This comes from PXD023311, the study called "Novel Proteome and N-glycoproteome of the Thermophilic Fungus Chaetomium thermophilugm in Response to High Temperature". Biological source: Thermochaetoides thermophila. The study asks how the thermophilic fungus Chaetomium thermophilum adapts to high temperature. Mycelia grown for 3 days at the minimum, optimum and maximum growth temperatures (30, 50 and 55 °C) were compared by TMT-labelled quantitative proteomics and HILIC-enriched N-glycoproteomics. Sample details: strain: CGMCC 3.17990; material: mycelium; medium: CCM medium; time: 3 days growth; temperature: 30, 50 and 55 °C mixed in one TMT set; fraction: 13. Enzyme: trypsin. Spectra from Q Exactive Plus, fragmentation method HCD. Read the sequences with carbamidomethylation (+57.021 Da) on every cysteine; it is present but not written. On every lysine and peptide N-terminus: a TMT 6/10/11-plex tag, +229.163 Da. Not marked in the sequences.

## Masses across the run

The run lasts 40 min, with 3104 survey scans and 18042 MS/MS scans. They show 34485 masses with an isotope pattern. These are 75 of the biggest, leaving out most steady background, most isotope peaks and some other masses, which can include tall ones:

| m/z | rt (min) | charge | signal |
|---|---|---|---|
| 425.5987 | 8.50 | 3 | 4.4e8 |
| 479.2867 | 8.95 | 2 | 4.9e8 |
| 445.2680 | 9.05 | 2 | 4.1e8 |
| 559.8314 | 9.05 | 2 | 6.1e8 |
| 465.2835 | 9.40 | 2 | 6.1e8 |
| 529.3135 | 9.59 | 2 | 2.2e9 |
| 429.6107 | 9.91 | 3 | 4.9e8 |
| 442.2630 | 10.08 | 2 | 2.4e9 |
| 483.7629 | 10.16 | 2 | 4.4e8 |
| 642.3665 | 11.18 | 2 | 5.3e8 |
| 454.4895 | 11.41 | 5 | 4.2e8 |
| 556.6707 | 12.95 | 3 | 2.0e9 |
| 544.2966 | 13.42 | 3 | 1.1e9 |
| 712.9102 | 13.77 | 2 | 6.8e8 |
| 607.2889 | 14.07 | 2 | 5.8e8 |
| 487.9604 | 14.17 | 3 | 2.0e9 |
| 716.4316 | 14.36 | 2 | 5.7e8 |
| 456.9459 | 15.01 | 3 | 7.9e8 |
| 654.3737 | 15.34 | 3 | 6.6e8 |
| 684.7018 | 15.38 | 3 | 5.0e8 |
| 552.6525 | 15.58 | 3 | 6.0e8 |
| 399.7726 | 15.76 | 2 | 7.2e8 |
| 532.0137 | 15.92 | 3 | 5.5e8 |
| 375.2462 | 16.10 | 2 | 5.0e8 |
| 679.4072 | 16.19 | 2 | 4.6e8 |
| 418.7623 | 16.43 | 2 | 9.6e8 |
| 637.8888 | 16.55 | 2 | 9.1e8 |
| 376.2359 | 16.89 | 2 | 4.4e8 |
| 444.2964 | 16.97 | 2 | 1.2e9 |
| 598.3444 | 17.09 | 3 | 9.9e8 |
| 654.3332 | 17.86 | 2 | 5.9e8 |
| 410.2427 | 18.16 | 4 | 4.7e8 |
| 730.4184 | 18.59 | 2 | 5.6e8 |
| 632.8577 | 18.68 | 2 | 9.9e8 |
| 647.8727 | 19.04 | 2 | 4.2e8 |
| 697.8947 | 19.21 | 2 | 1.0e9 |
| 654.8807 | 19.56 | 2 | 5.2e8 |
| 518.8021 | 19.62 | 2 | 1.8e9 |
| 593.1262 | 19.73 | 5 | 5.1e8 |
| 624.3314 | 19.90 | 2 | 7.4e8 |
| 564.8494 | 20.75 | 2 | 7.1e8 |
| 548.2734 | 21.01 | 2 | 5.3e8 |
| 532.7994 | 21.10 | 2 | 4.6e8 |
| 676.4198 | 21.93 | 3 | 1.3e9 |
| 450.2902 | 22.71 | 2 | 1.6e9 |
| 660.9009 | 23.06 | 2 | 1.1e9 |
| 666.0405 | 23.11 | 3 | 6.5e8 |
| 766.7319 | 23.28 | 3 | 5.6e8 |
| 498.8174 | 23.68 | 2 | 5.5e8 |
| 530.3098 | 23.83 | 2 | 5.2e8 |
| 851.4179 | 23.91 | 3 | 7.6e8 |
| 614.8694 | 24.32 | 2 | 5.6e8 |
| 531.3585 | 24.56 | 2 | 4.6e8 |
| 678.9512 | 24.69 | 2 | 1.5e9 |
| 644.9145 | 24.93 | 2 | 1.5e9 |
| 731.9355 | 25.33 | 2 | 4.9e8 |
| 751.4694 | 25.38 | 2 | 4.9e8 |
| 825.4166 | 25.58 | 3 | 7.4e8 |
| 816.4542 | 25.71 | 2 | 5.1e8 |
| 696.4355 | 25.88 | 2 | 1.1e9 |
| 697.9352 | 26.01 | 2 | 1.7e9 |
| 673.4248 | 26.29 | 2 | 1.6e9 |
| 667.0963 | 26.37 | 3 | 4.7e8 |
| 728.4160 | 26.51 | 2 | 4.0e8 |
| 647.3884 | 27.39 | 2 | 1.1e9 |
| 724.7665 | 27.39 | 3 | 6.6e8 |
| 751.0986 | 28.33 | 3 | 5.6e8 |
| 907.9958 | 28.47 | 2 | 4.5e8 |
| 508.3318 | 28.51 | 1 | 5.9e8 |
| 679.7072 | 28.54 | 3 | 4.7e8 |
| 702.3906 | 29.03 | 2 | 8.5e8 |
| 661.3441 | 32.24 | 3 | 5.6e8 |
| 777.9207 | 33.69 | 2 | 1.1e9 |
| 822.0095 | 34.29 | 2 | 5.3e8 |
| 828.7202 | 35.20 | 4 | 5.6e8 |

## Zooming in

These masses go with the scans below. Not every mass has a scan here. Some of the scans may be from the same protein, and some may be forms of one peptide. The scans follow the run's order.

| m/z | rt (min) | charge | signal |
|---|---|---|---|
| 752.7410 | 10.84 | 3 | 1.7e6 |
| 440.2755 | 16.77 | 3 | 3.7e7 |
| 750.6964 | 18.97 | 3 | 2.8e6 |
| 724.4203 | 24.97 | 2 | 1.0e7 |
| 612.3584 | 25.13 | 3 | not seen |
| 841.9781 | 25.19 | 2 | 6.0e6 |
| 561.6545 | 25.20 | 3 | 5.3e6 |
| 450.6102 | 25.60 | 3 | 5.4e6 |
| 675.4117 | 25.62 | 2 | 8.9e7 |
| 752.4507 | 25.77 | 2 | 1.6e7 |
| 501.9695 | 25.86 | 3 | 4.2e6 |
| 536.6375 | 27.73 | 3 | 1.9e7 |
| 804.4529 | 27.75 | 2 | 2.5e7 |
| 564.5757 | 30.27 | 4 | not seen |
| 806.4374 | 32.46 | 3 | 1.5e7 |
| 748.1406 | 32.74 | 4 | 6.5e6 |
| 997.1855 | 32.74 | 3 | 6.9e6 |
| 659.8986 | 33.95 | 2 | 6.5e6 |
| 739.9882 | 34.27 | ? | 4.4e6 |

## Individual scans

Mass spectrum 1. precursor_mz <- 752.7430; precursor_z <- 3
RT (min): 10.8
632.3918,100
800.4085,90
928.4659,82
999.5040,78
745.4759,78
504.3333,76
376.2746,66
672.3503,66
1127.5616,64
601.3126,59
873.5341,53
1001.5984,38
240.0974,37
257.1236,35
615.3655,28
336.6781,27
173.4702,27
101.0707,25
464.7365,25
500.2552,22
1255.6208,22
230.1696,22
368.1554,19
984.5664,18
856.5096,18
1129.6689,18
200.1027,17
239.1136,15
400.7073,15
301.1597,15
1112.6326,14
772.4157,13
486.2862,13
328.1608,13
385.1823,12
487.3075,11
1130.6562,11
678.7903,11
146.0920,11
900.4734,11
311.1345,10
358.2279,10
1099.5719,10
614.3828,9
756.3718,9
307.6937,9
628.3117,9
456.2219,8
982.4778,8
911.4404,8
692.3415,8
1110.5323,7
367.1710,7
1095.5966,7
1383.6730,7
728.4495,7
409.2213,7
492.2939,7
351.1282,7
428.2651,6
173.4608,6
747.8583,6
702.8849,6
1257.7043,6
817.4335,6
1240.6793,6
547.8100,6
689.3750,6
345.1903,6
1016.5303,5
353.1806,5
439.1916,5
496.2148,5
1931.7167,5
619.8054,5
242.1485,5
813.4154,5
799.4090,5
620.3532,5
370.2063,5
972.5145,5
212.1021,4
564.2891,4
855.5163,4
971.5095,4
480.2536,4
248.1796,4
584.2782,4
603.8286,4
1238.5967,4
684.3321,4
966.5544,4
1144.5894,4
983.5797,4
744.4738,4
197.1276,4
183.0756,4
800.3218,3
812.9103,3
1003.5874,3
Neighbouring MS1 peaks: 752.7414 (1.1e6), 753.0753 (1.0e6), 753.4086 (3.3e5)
Rank 1: QQDAQQAQQQQLQQK
ID confidence: near certain, 99%
Assigned peaks: 376.2746 [y1] | 504.3333 [y2] | 632.3918 [y3] | 745.4759 [y4] | 873.5341 [y5] | 1001.5984 [y6] | 1257.7043 [y8] | 358.2279 [b1] | 486.2862 [b2] | 601.3126 [b3] | 672.3503 [b4] | 800.4085 [b5] | 928.4659 [b6] | 999.5040 [b7] | 1127.5616 [b8] | 1255.6208 [b9] | 1383.6730 [b10] | 487.3075 [y2-NH3] | 614.3828 [y3-H2O] | 615.3655 [y3-NH3] | 728.4495 [y4-NH3] | 856.5096 [y5-NH3] | 984.5664 [y6-NH3] | 1112.6326 [y7-NH3] | 1240.6793 [y8-NH3] | 911.4404 [b6-NH3] | 982.4778 [b7-NH3] | 1110.5323 [b8-NH3] | 1238.5967 [b9-NH3] | 772.4157 [a5] | 900.4734 [a6] | 971.5095 [a7] | 1099.5719 [a8] | 200.1027 [internal-AQ] | 242.1485 [internal-QL] | 257.1236 [internal-QQ] | 328.1608 [internal-AQQ] | 370.2063 [internal-QQL] | 385.1823 [internal-QQQ] | 456.2219 [internal-QQAQ] | 101.0707 [immonium Q] | 230.1696 [tag ion] | 972.5145 [a7 13C]

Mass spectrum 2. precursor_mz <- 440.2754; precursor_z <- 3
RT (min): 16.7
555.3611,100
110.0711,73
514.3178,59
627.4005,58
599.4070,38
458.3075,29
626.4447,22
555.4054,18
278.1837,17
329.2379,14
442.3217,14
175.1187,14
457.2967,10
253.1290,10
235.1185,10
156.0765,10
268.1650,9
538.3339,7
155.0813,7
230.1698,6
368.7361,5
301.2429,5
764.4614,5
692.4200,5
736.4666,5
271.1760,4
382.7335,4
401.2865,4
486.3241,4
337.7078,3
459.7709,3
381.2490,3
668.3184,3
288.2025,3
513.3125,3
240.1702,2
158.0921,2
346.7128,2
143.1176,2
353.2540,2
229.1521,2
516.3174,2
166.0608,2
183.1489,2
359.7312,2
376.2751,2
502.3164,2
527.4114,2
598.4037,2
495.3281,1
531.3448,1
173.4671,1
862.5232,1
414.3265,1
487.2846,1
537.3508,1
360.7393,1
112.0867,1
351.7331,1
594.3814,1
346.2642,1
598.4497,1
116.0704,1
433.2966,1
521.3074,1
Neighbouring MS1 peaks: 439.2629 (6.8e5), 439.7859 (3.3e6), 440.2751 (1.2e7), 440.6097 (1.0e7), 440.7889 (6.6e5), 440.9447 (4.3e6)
Rank 1: VQGLHPGILR
ID confidence: near certain, 99%
Assigned peaks: 175.1187 [y1] | 288.2025 [y2] | 401.2865 [y3] | 458.3075 [y4] | 555.3611 [y5] | 278.1837 [y5 2+] | 692.4200 [y6] | 346.7128 [y6 2+] | 862.5232 [y8] | 329.2379 [b1] | 457.2967 [b2] | 514.3178 [b3] | 627.4005 [b4] | 764.4614 [b5] | 382.7335 [b5 2+] | 459.7709 [b7 2+] | 516.3174 [b8 2+] | 158.0921 [y1-NH3] | 271.1760 [y2-NH3] | 538.3339 [y5-NH3] | 487.2846 [y9-NH3 2+] | 301.2429 [a1] | 486.3241 [a3] | 599.4070 [a4] | 736.4666 [a5] | 155.0813 [internal-PG] | 235.1185 [internal-HP] | 268.1650 [internal-PGI] | 381.2490 [internal-PGIL] | 110.0711 [immonium H] | 112.0867 [immonium R-NH3] | 230.1698 [tag ion]

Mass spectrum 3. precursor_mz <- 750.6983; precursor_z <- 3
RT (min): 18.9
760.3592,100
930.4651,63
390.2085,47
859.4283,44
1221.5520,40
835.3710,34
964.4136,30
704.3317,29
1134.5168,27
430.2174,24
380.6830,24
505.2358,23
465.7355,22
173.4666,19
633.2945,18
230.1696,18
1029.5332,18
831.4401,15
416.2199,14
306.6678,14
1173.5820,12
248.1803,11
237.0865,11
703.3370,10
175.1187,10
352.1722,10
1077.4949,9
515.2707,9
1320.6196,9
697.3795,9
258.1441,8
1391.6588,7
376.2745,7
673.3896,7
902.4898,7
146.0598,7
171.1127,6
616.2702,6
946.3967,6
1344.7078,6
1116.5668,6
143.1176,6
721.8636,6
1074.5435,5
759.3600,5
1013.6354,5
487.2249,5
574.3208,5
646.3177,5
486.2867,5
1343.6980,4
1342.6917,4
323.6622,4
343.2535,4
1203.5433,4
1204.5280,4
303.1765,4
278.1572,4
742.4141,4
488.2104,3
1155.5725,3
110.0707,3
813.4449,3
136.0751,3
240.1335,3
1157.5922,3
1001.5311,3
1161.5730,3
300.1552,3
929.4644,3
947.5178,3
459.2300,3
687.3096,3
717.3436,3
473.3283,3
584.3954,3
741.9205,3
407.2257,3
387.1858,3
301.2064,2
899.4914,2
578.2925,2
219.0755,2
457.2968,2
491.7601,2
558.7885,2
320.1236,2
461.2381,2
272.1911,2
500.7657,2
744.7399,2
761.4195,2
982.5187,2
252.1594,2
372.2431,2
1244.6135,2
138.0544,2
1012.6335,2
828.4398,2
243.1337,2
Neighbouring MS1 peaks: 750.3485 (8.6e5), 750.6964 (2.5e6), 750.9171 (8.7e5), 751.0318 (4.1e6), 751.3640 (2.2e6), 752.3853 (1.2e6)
Rank 1: AANCGGVAVSGLEMAQN(deam)SQR
ID confidence: near certain, 99%
Assigned peaks: 175.1187 [y1] | 303.1765 [y2] | 390.2085 [y3] | 505.2358 [y4] | 633.2945 [y5] | 704.3317 [y6] | 835.3710 [y7] | 964.4136 [y8] | 1077.4949 [y9] | 1134.5168 [y10] | 1221.5520 [y11] | 1320.6196 [y12] | 1391.6588 [y13] | 301.2064 [b1] | 372.2431 [b2] | 486.2867 [b3] | 646.3177 [b4] | 703.3370 [b5] | 760.3592 [b6] | 859.4283 [b7] | 930.4651 [b8] | 1029.5332 [b9] | 1116.5668 [b10] | 1173.5820 [b11] | 487.2249 [y4-H2O] | 488.2104 [y4-NH3] | 616.2702 [y5-NH3] | 687.3096 [y6-NH3] | 946.3967 [y8-H2O] | 1203.5433 [y11-H2O] | 1204.5280 [y11-NH3] | 1155.5725 [b11-H2O] | 143.1176 [internal-VA-CO] | 171.1127 [internal-VA] | 240.1335 [internal-AVS-H2O] | 243.1337 [internal-LE] | 258.1441 [internal-AVS] | 300.1552 [internal-GLE] | 387.1858 [internal-SGLE] | 230.1696 [tag ion]

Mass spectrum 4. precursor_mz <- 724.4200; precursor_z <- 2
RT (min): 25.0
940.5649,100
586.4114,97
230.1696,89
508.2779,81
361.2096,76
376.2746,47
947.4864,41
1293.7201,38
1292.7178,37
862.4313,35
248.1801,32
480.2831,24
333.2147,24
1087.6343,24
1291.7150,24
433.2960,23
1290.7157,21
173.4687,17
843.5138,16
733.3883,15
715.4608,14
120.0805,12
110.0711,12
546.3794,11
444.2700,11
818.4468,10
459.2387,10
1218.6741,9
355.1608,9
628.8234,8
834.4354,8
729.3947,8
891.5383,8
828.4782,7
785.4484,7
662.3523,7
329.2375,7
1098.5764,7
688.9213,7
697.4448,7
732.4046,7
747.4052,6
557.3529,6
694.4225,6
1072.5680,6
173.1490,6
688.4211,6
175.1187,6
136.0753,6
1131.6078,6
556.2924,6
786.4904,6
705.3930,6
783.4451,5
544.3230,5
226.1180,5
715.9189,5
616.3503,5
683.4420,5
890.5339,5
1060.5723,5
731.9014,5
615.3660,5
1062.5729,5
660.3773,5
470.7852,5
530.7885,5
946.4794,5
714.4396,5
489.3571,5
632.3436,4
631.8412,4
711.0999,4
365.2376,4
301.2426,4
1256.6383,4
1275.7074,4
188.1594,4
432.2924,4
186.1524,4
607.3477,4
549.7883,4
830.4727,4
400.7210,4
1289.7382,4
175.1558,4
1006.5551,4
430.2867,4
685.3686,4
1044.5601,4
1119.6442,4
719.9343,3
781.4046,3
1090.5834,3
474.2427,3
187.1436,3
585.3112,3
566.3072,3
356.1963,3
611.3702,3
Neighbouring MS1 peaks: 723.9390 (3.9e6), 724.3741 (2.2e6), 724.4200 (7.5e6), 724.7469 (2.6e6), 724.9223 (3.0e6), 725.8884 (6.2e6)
Rank 1: MFPGAEPLK
ID confidence: near certain, 99%
Assigned peaks: 376.2746 [y1] | 489.3571 [y2] | 586.4114 [y3] | 715.4608 [y4] | 786.4904 [y5] | 843.5138 [y6] | 940.5649 [y7] | 470.7852 [y7 2+] | 1087.6343 [y8] | 544.3230 [y8 2+] | 361.2096 [b1] | 508.2779 [b2] | 662.3523 [b4] | 733.3883 [b5] | 862.4313 [b6] | 1072.5680 [b8] | 697.4448 [y4-H2O] | 333.2147 [a1] | 480.2831 [a2] | 705.3930 [a5] | 834.4354 [a6] | 226.1180 [internal-PGA] | 355.1608 [internal-PGAE] | 120.0805 [immonium F] | 230.1696 [tag ion]

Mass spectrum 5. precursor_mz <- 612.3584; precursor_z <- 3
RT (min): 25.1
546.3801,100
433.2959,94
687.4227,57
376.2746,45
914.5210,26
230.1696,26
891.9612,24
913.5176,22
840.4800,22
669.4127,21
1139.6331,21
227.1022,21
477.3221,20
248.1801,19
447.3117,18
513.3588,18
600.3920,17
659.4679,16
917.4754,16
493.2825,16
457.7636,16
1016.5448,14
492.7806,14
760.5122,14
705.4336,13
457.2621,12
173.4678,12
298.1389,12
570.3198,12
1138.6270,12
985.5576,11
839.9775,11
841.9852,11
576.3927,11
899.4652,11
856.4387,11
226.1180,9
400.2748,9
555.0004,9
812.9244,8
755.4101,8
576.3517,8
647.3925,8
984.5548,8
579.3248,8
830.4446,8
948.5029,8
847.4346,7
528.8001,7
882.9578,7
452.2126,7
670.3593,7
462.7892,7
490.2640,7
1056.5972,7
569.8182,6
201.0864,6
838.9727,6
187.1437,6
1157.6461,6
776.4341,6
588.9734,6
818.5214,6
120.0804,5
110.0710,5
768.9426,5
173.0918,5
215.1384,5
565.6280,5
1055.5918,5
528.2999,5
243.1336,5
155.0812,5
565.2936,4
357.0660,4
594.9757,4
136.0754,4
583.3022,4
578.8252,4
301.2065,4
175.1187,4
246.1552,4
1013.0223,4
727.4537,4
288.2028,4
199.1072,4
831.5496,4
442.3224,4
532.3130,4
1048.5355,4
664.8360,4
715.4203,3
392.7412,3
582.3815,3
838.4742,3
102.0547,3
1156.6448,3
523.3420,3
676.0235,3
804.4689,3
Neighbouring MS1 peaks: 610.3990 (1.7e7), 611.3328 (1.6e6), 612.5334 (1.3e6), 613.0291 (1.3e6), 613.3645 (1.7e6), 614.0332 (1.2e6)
Rank 1: VLTGDDSVIEVTK as its M+1 isotope
ID confidence: near certain, 99%
Assigned peaks: 376.2746 [y1] | 477.3221 [y2] | 576.3927 [y3] | 705.4336 [y4] | 818.5214 [y5] | 442.3224 [b2] | 600.3920 [b4] | 715.4203 [b5] | 830.4446 [b6] | 917.4754 [b7] | 1016.5448 [b8] | 687.4227 [y4-H2O] | 582.3815 [b4-H2O] | 899.4652 [b7-H2O] | 102.0547 [immonium E] | 230.1696 [tag ion]

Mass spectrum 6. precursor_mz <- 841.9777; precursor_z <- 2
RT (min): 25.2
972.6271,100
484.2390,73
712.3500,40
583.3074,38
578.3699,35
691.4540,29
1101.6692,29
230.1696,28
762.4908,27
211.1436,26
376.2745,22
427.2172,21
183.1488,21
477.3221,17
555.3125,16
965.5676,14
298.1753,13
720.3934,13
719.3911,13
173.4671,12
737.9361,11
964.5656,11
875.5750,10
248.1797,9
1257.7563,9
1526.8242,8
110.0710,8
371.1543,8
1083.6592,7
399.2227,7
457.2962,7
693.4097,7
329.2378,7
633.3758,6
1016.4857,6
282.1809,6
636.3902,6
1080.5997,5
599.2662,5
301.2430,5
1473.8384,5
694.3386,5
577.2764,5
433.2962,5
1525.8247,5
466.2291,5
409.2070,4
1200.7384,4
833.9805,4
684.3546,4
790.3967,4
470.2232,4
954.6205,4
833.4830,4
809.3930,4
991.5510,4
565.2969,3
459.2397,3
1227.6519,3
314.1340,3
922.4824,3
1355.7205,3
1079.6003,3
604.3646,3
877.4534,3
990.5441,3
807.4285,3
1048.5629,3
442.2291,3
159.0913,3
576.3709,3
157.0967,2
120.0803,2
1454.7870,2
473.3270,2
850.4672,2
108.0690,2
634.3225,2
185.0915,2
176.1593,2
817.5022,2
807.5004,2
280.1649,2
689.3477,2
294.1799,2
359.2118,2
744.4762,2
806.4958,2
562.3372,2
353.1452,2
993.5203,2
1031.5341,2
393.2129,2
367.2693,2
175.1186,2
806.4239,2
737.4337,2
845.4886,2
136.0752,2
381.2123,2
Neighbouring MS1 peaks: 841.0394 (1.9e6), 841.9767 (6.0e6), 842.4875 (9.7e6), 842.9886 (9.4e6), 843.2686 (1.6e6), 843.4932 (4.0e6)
Rank 1: VQFN(deam)SALGPYK
ID confidence: very likely, 90%
Assigned peaks: 376.2745 [y1] | 636.3902 [y3] | 693.4097 [y4] | 806.4958 [y5] | 964.5656 [y7] | 1079.6003 [y8] | 329.2378 [b1] | 457.2962 [b2] | 604.3646 [b3] | 719.3911 [b4] | 806.4239 [b5] | 877.4534 [b6] | 990.5441 [b7] | 301.2430 [a1] | 576.3709 [a3] | 120.0803 [immonium F] | 136.0752 [immonium Y] | 230.1696 [tag ion] | 991.5510 [b7 13C]

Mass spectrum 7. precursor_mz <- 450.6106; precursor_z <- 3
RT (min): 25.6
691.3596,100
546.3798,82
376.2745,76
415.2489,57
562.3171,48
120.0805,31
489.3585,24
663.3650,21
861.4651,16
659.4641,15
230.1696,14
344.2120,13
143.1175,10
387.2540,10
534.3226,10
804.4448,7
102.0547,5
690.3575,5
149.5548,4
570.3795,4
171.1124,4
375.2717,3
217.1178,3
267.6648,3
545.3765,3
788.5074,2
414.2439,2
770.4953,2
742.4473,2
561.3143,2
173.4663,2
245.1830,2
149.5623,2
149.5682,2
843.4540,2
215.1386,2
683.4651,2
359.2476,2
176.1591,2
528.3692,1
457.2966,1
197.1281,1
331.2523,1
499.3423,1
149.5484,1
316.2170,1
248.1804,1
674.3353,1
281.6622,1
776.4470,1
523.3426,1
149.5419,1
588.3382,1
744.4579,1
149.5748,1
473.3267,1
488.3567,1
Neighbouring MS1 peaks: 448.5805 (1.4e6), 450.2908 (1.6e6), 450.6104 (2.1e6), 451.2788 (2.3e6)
Rank 1: NAFELGLK
ID confidence: near certain, 99%
Assigned peaks: 376.2745 [y1] | 489.3585 [y2] | 245.1830 [y2 2+] | 546.3798 [y3] | 659.4641 [y4] | 788.5074 [y5] | 344.2120 [b1] | 415.2489 [b2] | 562.3171 [b3] | 691.3596 [b4] | 804.4448 [b5] | 861.4651 [b6] | 359.2476 [y1-NH3] | 528.3692 [y3-H2O] | 770.4953 [y5-H2O] | 674.3353 [b4-NH3] | 843.4540 [b6-H2O] | 316.2170 [a1] | 387.2540 [a2] | 534.3226 [a3] | 663.3650 [a4] | 776.4470 [a5] | 143.1175 [internal-LG-CO] | 171.1124 [internal-LG] | 102.0547 [immonium E] | 120.0805 [immonium F] | 230.1696 [tag ion]

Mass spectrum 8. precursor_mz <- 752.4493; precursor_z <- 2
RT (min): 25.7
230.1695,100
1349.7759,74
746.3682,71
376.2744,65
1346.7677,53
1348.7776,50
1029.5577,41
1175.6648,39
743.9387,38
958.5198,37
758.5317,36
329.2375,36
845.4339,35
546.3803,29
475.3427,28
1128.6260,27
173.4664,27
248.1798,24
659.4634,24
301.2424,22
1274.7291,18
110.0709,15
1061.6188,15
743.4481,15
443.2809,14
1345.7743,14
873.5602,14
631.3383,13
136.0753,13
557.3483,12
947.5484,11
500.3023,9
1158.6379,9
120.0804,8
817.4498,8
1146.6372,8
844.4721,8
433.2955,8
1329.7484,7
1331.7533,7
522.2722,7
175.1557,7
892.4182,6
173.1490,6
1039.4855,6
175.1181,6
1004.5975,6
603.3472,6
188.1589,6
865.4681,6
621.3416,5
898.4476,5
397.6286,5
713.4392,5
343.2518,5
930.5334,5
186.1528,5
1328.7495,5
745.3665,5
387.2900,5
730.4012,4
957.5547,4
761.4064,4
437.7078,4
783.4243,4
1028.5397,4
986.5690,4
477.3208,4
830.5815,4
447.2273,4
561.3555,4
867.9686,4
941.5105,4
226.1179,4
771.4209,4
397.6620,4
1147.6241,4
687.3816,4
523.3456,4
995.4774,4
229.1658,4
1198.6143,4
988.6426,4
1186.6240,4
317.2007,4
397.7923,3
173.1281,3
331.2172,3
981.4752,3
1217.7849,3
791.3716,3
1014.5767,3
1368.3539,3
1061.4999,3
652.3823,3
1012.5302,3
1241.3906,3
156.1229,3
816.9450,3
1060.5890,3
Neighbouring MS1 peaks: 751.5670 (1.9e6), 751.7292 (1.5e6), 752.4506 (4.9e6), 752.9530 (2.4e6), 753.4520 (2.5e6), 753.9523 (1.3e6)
Rank 1: VNGMDVLAVK
ID confidence: near certain, 99%
Assigned peaks: 376.2744 [y1] | 475.3427 [y2] | 546.3803 [y3] | 659.4634 [y4] | 758.5317 [y5] | 873.5602 [y6] | 1004.5975 [y7] | 1061.6188 [y8] | 1175.6648 [y9] | 329.2375 [b1] | 443.2809 [b2] | 500.3023 [b3] | 631.3383 [b4] | 746.3682 [b5] | 845.4339 [b6] | 958.5198 [b7] | 1029.5577 [b8] | 1128.6260 [b9] | 1158.6379 [y9-NH3] | 1012.5302 [b8-NH3] | 301.2424 [a1] | 603.3472 [a4] | 743.4481 [parent-H2O 2+] | 743.9387 [parent-NH3 2+] | 230.1695 [tag ion]

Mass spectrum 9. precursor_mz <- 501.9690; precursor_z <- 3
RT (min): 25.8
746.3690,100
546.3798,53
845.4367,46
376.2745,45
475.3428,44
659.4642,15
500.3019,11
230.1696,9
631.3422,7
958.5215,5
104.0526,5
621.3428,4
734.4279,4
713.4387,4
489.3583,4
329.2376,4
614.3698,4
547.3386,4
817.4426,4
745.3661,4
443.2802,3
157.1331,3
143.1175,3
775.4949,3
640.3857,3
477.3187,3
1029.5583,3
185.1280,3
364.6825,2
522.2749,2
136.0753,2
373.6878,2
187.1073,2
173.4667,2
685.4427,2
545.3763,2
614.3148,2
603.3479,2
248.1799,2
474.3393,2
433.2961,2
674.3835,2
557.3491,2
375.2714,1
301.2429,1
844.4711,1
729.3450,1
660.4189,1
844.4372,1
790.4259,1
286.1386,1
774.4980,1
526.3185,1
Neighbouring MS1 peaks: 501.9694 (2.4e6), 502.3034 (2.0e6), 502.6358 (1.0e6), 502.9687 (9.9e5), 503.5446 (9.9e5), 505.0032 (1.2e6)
The same neutral mass as scan 8, at another charge and at about the same time. The peaks in common include that scan's b5, b6, b7, b8, y1, y2, y3 and y4.
Rank 1: VNGMDVLAVK
ID confidence: near certain, 99%
Assigned peaks: 376.2745 [y1] | 475.3428 [y2] | 546.3798 [y3] | 659.4642 [y4] | 329.2376 [b1] | 443.2802 [b2] | 500.3019 [b3] | 631.3422 [b4] | 746.3690 [b5] | 845.4367 [b6] | 958.5215 [b7] | 1029.5583 [b8] | 614.3148 [b4-NH3] | 729.3450 [b5-NH3] | 301.2429 [a1] | 603.3479 [a4] | 817.4426 [a6] | 157.1331 [internal-LA-CO] | 185.1280 [internal-LA] | 104.0526 [immonium M] | 230.1696 [tag ion]

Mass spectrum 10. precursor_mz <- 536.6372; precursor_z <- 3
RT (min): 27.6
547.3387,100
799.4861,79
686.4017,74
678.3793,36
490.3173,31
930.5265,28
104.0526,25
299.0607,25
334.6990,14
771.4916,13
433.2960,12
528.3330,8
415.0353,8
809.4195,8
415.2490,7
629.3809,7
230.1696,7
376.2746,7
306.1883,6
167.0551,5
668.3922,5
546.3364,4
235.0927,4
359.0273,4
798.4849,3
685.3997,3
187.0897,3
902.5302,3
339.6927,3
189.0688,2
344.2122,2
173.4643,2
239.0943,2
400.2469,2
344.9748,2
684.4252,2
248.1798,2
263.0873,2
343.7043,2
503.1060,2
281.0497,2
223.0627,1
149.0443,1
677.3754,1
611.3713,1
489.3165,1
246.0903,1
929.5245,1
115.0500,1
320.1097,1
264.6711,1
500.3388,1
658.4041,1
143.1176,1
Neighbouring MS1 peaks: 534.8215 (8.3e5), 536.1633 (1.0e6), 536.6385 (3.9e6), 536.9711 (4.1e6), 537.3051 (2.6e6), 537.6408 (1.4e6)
Rank 1: NALTGLMMGGGK
ID confidence: near certain, 99%
Assigned peaks: 376.2746 [y1] | 433.2960 [y2] | 490.3173 [y3] | 547.3387 [y4] | 678.3793 [y5] | 339.6927 [y5 2+] | 809.4195 [y6] | 344.2122 [b1] | 415.2490 [b2] | 528.3330 [b3] | 629.3809 [b4] | 686.4017 [b5] | 799.4861 [b6] | 930.5265 [b7] | 611.3713 [b4-H2O] | 668.3922 [b5-H2O] | 500.3388 [a3] | 658.4041 [a5] | 771.4916 [a6] | 902.5302 [a7] | 115.0500 [internal-GG] | 189.0688 [internal-MG] | 235.0927 [internal-MM-CO] | 246.0903 [internal-MGG] | 263.0873 [internal-MM] | 320.1097 [internal-MMG] | 104.0526 [immonium M] | 230.1696 [tag ion]

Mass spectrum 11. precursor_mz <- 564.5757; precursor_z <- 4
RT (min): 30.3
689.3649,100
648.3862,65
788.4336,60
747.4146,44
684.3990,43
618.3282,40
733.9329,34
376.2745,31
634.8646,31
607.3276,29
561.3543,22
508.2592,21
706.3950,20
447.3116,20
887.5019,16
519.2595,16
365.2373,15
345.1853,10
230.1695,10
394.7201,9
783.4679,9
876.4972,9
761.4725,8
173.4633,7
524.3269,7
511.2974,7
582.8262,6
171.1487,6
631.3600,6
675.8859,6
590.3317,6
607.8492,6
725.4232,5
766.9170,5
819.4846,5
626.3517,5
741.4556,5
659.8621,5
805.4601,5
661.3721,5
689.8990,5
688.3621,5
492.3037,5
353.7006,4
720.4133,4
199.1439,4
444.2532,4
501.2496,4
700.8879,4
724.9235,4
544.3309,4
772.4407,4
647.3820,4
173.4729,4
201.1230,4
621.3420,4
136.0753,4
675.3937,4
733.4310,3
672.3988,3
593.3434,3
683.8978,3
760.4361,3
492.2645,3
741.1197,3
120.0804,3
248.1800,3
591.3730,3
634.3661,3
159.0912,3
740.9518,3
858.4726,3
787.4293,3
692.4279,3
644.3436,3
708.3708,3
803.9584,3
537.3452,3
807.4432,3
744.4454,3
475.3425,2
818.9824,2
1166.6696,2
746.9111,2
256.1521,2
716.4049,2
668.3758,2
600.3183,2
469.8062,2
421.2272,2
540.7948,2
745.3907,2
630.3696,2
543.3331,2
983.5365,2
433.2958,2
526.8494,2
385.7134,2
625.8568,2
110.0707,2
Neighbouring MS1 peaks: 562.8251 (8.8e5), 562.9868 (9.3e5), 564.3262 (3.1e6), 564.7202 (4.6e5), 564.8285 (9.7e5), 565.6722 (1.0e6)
Rank 1: no reliable match

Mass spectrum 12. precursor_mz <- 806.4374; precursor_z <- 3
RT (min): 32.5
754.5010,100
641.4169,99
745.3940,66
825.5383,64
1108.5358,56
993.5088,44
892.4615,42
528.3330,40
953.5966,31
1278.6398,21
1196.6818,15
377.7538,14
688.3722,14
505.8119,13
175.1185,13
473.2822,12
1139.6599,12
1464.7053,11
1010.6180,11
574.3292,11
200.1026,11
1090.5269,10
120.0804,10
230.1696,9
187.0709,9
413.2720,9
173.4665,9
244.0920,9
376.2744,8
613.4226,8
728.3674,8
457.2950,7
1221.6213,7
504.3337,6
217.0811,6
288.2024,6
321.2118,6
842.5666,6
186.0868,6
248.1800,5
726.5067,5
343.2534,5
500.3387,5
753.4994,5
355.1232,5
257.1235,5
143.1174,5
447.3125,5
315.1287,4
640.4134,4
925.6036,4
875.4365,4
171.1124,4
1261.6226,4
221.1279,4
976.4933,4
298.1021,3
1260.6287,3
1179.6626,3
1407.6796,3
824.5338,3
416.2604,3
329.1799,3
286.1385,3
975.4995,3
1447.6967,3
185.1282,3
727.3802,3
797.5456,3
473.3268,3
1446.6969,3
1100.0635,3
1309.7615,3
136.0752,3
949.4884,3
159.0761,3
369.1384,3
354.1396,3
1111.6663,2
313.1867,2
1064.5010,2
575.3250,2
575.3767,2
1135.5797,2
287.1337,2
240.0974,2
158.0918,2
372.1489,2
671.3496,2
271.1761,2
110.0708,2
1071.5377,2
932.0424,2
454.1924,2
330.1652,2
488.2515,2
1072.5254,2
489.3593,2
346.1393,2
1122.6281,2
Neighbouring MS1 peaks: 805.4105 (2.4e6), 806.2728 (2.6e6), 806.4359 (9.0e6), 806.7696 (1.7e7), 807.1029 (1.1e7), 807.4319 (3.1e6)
Rank 1: LNALLAQGEGLDTFGNTGQLR
ID confidence: near certain, 99%
Assigned peaks: 175.1185 [y1] | 288.2024 [y2] | 416.2604 [y3] | 473.2822 [y4] | 574.3292 [y5] | 688.3722 [y6] | 745.3940 [y7] | 892.4615 [y8] | 993.5088 [y9] | 1108.5358 [y10] | 1221.6213 [y11] | 1278.6398 [y12] | 1407.6796 [y13] | 1464.7053 [y14] | 343.2534 [b1] | 457.2950 [b2] | 528.3330 [b3] | 641.4169 [b4] | 754.5010 [b5] | 825.5383 [b6] | 953.5966 [b7] | 1010.6180 [b8] | 1139.6599 [b9] | 1196.6818 [b10] | 1309.7615 [b11] | 158.0918 [y1-NH3] | 271.1761 [y2-NH3] | 671.3496 [y6-NH3] | 727.3802 [y7-H2O] | 728.3674 [y7-NH3] | 875.4365 [y8-NH3] | 975.4995 [y9-H2O] | 488.2515 [y9-H2O 2+] | 1090.5269 [y10-H2O] | 1260.6287 [y12-H2O] | 1261.6226 [y12-NH3] | 1446.6969 [y14-H2O] | 1122.6281 [b9-NH3] | 1179.6626 [b10-NH3] | 500.3387 [a3] | 613.4226 [a4] | 726.5067 [a5] | 797.5456 [a6] | 925.6036 [a7] | 1111.6663 [a9] | 143.1174 [internal-GL-CO] | 159.0761 [internal-TG] | 171.1124 [internal-GL] | 185.1282 [internal-AL] | 186.0868 [internal-NA] | 187.0709 [internal-GE] | 200.1026 [internal-AQ] | 217.0811 [internal-DT] | 244.0920 [internal-GEG] | 257.1235 [internal-AQG] | 286.1385 [internal-GLD] | 287.1337 [internal-TGQ] | 313.1867 [internal-LAQ] | 315.1287 [internal-QGE] | 330.1652 [internal-LDT] | 372.1489 [internal-QGEG] | 120.0804 [immonium F] | 230.1696 [tag ion] | 1447.6967 [y14-H2O 13C]

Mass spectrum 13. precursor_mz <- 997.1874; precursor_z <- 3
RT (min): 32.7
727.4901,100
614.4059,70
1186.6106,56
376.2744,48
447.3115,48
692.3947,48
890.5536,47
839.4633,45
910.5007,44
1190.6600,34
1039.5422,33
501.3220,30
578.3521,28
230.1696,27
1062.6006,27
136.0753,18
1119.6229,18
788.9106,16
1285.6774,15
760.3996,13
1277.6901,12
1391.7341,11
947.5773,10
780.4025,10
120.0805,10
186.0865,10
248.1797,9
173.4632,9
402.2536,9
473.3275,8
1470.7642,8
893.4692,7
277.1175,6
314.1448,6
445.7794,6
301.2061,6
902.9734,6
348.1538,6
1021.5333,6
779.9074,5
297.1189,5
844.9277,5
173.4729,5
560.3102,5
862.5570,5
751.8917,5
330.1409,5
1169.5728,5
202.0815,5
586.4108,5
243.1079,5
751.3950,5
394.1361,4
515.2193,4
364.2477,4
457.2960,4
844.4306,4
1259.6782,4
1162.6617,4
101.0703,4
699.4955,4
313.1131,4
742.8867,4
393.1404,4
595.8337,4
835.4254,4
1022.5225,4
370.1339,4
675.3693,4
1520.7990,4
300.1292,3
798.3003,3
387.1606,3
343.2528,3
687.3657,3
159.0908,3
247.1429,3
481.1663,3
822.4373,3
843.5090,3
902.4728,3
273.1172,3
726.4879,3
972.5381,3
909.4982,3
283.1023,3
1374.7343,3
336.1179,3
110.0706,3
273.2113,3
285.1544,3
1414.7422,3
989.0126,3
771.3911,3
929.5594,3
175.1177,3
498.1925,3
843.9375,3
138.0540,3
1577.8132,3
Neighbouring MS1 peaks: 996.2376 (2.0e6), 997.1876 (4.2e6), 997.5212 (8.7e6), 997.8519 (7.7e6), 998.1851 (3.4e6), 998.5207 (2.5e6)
Rank 1: ATVILYGDGASNQGQVFEAFNMAK
ID confidence: near certain, 99%
Assigned peaks: 376.2744 [y1] | 447.3115 [y2] | 578.3521 [y3] | 692.3947 [y4] | 839.4633 [y5] | 910.5007 [y6] | 1039.5422 [y7] | 1186.6106 [y8] | 1285.6774 [y9] | 1470.7642 [y11] | 301.2061 [b1] | 402.2536 [b2] | 501.3220 [b3] | 614.4059 [b4] | 727.4901 [b5] | 890.5536 [b6] | 947.5773 [b7] | 1062.6006 [b8] | 1119.6229 [b9] | 1190.6600 [b10] | 1277.6901 [b11] | 1391.7341 [b12] | 675.3693 [y4-NH3] | 822.4373 [y5-NH3] | 893.4692 [y6-NH3] | 1021.5333 [y7-H2O] | 1022.5225 [y7-NH3] | 929.5594 [b7-H2O] | 1259.6782 [b11-H2O] | 273.2113 [a1] | 473.3275 [a3] | 586.4108 [a4] | 699.4955 [a5] | 862.5570 [a6] | 1162.6617 [a10] | 186.0865 [internal-QG] | 202.0815 [internal-SN] | 243.1079 [internal-NQ] | 247.1429 [internal-VF] | 273.1172 [internal-ASN] | 277.1175 [internal-FE] | 285.1544 [internal-GQV] | 300.1292 [internal-NQG] | 314.1448 [internal-QGQ] | 330.1409 [internal-SNQ] | 336.1179 [internal-YGD] | 348.1538 [internal-FEA] | 387.1606 [internal-SNQG] | 393.1404 [internal-YGDG] | 101.0703 [immonium Q] | 120.0805 [immonium F] | 136.0753 [immonium Y] | 230.1696 [tag ion]

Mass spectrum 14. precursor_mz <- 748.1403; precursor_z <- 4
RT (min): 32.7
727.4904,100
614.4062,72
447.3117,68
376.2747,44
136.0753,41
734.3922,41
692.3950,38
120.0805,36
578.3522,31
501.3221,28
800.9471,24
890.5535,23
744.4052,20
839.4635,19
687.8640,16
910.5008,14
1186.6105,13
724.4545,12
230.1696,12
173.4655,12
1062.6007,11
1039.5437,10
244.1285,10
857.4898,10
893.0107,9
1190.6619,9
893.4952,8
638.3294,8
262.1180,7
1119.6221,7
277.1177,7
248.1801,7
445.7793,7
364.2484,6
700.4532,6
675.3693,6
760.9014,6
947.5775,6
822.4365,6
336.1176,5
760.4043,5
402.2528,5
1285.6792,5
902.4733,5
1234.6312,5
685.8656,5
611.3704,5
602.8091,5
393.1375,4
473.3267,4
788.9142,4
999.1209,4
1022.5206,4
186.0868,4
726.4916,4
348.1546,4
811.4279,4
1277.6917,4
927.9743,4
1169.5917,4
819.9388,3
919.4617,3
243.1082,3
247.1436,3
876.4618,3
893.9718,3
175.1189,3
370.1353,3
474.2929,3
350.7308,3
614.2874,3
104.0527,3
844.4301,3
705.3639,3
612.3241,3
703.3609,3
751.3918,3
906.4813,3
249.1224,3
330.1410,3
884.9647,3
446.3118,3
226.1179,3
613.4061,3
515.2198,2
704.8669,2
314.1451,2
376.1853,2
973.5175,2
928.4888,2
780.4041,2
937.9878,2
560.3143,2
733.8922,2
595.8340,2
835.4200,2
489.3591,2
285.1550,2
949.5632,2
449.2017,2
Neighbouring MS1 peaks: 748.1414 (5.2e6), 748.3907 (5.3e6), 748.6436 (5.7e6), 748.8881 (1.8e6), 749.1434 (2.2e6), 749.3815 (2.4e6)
Same neutral mass as scan 13, at another charge and at about the same time. The peaks in common include that scan's y2, y3, y4, y5, y6, y7, y8 and y9.
Rank 1: ATVILYGDGASNQGQVFEAFNMAK
ID confidence: near certain, 99%
Assigned peaks: 376.2747 [y1] | 447.3117 [y2] | 578.3522 [y3] | 692.3950 [y4] | 839.4635 [y5] | 910.5008 [y6] | 1039.5437 [y7] | 1186.6105 [y8] | 1285.6792 [y9] | 402.2528 [b2] | 501.3221 [b3] | 614.4062 [b4] | 727.4904 [b5] | 890.5535 [b6] | 947.5775 [b7] | 1062.6007 [b8] | 1119.6221 [b9] | 1190.6619 [b10] | 1277.6917 [b11] | 675.3693 [y4-NH3] | 822.4365 [y5-NH3] | 1022.5206 [y7-NH3] | 1169.5917 [y8-NH3] | 473.3267 [a3] | 186.0868 [internal-QG] | 243.1082 [internal-NQ] | 247.1436 [internal-VF] | 249.1224 [internal-FE-CO] | 262.1180 [internal-FN] | 277.1177 [internal-FE] | 285.1550 [internal-GQV] | 314.1451 [internal-QGQ] | 330.1410 [internal-SNQ] | 336.1176 [internal-YGD] | 348.1546 [internal-FEA] | 376.1853 [internal-VFE] | 393.1375 [internal-YGDG] | 449.2017 [internal-LYGD] | 104.0527 [immonium M] | 120.0805 [immonium F] | 136.0753 [immonium Y] | 230.1696 [tag ion]

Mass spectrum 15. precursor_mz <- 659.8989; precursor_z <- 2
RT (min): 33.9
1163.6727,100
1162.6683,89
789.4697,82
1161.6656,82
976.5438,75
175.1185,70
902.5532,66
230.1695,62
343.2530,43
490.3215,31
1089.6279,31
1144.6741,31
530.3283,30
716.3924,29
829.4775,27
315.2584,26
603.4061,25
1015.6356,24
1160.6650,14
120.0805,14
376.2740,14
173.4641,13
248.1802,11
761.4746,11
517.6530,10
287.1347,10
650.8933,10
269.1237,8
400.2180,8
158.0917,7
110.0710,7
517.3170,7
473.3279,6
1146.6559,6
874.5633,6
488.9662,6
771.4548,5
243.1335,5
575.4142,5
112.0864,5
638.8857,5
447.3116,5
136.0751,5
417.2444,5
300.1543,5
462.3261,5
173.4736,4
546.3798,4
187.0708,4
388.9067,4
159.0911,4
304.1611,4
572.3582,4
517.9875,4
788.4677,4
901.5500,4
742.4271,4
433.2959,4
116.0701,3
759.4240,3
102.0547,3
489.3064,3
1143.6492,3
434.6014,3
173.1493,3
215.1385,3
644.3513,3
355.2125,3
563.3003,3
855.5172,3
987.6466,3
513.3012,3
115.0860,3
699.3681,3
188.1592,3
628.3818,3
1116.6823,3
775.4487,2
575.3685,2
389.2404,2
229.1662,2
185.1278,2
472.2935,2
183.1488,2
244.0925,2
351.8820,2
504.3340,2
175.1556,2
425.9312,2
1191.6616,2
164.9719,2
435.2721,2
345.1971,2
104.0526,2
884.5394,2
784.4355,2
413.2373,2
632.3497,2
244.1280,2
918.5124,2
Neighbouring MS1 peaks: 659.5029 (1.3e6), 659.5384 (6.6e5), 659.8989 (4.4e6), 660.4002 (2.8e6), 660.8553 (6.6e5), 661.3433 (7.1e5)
Rank 1: LFIGELLER
ID confidence: near certain, 99%
Assigned peaks: 175.1185 [y1] | 304.1611 [y2] | 417.2444 [y3] | 530.3283 [y4] | 716.3924 [y6] | 829.4775 [y7] | 976.5438 [y8] | 343.2530 [b1] | 490.3215 [b2] | 603.4061 [b3] | 789.4697 [b5] | 902.5532 [b6] | 1015.6356 [b7] | 1144.6741 [b8] | 158.0917 [y1-NH3] | 287.1347 [y2-NH3] | 400.2180 [y3-NH3] | 513.3012 [y4-NH3] | 699.3681 [y6-NH3] | 771.4548 [b5-H2O] | 884.5394 [b6-H2O] | 315.2584 [a1] | 462.3261 [a2] | 575.4142 [a3] | 761.4746 [a5] | 874.5633 [a6] | 987.6466 [a7] | 1116.6823 [a8] | 650.8933 [parent-H2O 2+] | 187.0708 [internal-GE] | 215.1385 [internal-EL-CO] | 243.1335 [internal-EL] | 300.1543 [internal-IGE] | 413.2373 [internal-IGEL] | 102.0547 [immonium E] | 112.0864 [immonium R-NH3] | 120.0805 [immonium F] | 230.1695 [tag ion]

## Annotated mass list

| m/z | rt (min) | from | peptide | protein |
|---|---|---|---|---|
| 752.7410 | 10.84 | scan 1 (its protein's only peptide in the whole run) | QQDAQQAQQQQLQQK | FHA domain-containing protein (G0RZU1) (rests on one peptide) |
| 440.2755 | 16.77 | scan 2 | VQGLHPGILR | Fatty acid synthase subunit beta (G0S867) |
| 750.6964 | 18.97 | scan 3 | AANCGGVAVSGLEMAQN(deam)SQR | Glutamate dehydrogenase (G0S7F6) |
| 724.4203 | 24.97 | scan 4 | MFPGAEPLK | Fatty acid synthase subunit beta (G0S867) |
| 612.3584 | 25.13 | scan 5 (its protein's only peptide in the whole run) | VLTGDDSVIEVTK as its M+1 isotope | Dedicator of cytokinesis protein 1 (G0S212) (rests on one peptide) |
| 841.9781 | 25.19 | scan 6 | VQFN(deam)SALGPYK | Glutamate dehydrogenase (G0S7F6) |
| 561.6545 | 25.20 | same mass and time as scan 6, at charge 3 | VQFN(deam)SALGPYK | Glutamate dehydrogenase (G0S7F6) |
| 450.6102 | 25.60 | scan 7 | NAFELGLK | Glutamate dehydrogenase (G0S7F6) |
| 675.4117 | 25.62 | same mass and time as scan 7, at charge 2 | NAFELGLK | Glutamate dehydrogenase (G0S7F6) |
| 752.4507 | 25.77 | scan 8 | VNGMDVLAVK | CTHT_0069820 |
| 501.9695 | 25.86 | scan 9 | VNGMDVLAVK | CTHT_0069820 |
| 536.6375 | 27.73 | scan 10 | NALTGLMMGGGK | Glutamate dehydrogenase (G0S7F6) |
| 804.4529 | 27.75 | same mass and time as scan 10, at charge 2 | NALTGLMMGGGK | Glutamate dehydrogenase (G0S7F6) |
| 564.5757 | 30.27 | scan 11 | unassigned | - |
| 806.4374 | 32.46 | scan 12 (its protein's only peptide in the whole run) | LNALLAQGEGLDTFGNTGQLR | ENTH domain-containing protein (G0SAK2) (rests on one peptide) |
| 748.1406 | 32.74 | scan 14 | ATVILYGDGASNQGQVFEAFNMAK | CTHT_0069820 |
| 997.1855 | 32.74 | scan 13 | ATVILYGDGASNQGQVFEAFNMAK | CTHT_0069820 |
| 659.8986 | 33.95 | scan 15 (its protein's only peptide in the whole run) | LFIGELLER | Dedicator of cytokinesis protein 1 (G0S212) (rests on one peptide) |
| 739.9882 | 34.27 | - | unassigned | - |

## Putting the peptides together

- Scans 2 and 4: 2 peptides of Fatty acid synthase subunit beta (CTHT_0037750, G0S867, Chaetomium thermophilum). These scans cover residues 267-276 and 1383-1391 of its 2122 residues.
- Scans 3, 6, 7 and 10: 4 peptides of Glutamate dehydrogenase (CTHT_0027970, G0S7F6, Chaetomium thermophilum). These scans cover residues 68-78, 103-114, 368-387 and 405-412 of its 451 residues.
- Scans 5 and 15: 2 peptides of Dedicator of cytokinesis protein 1 (CTHT_0015580, G0S212, Chaetomium thermophilum). These scans cover residues 262-274 and 1348-1356 of its 2104 residues.
- Scans 8, 9, 13 and 14: 2 peptides of Pyruvate dehydrogenase E1 component subunit alpha, mitochondrial (CTHT_0069820, G0SHF3, Chaetomium thermophilum). These scans cover residues 208-231 and 273-282 of its 411 residues.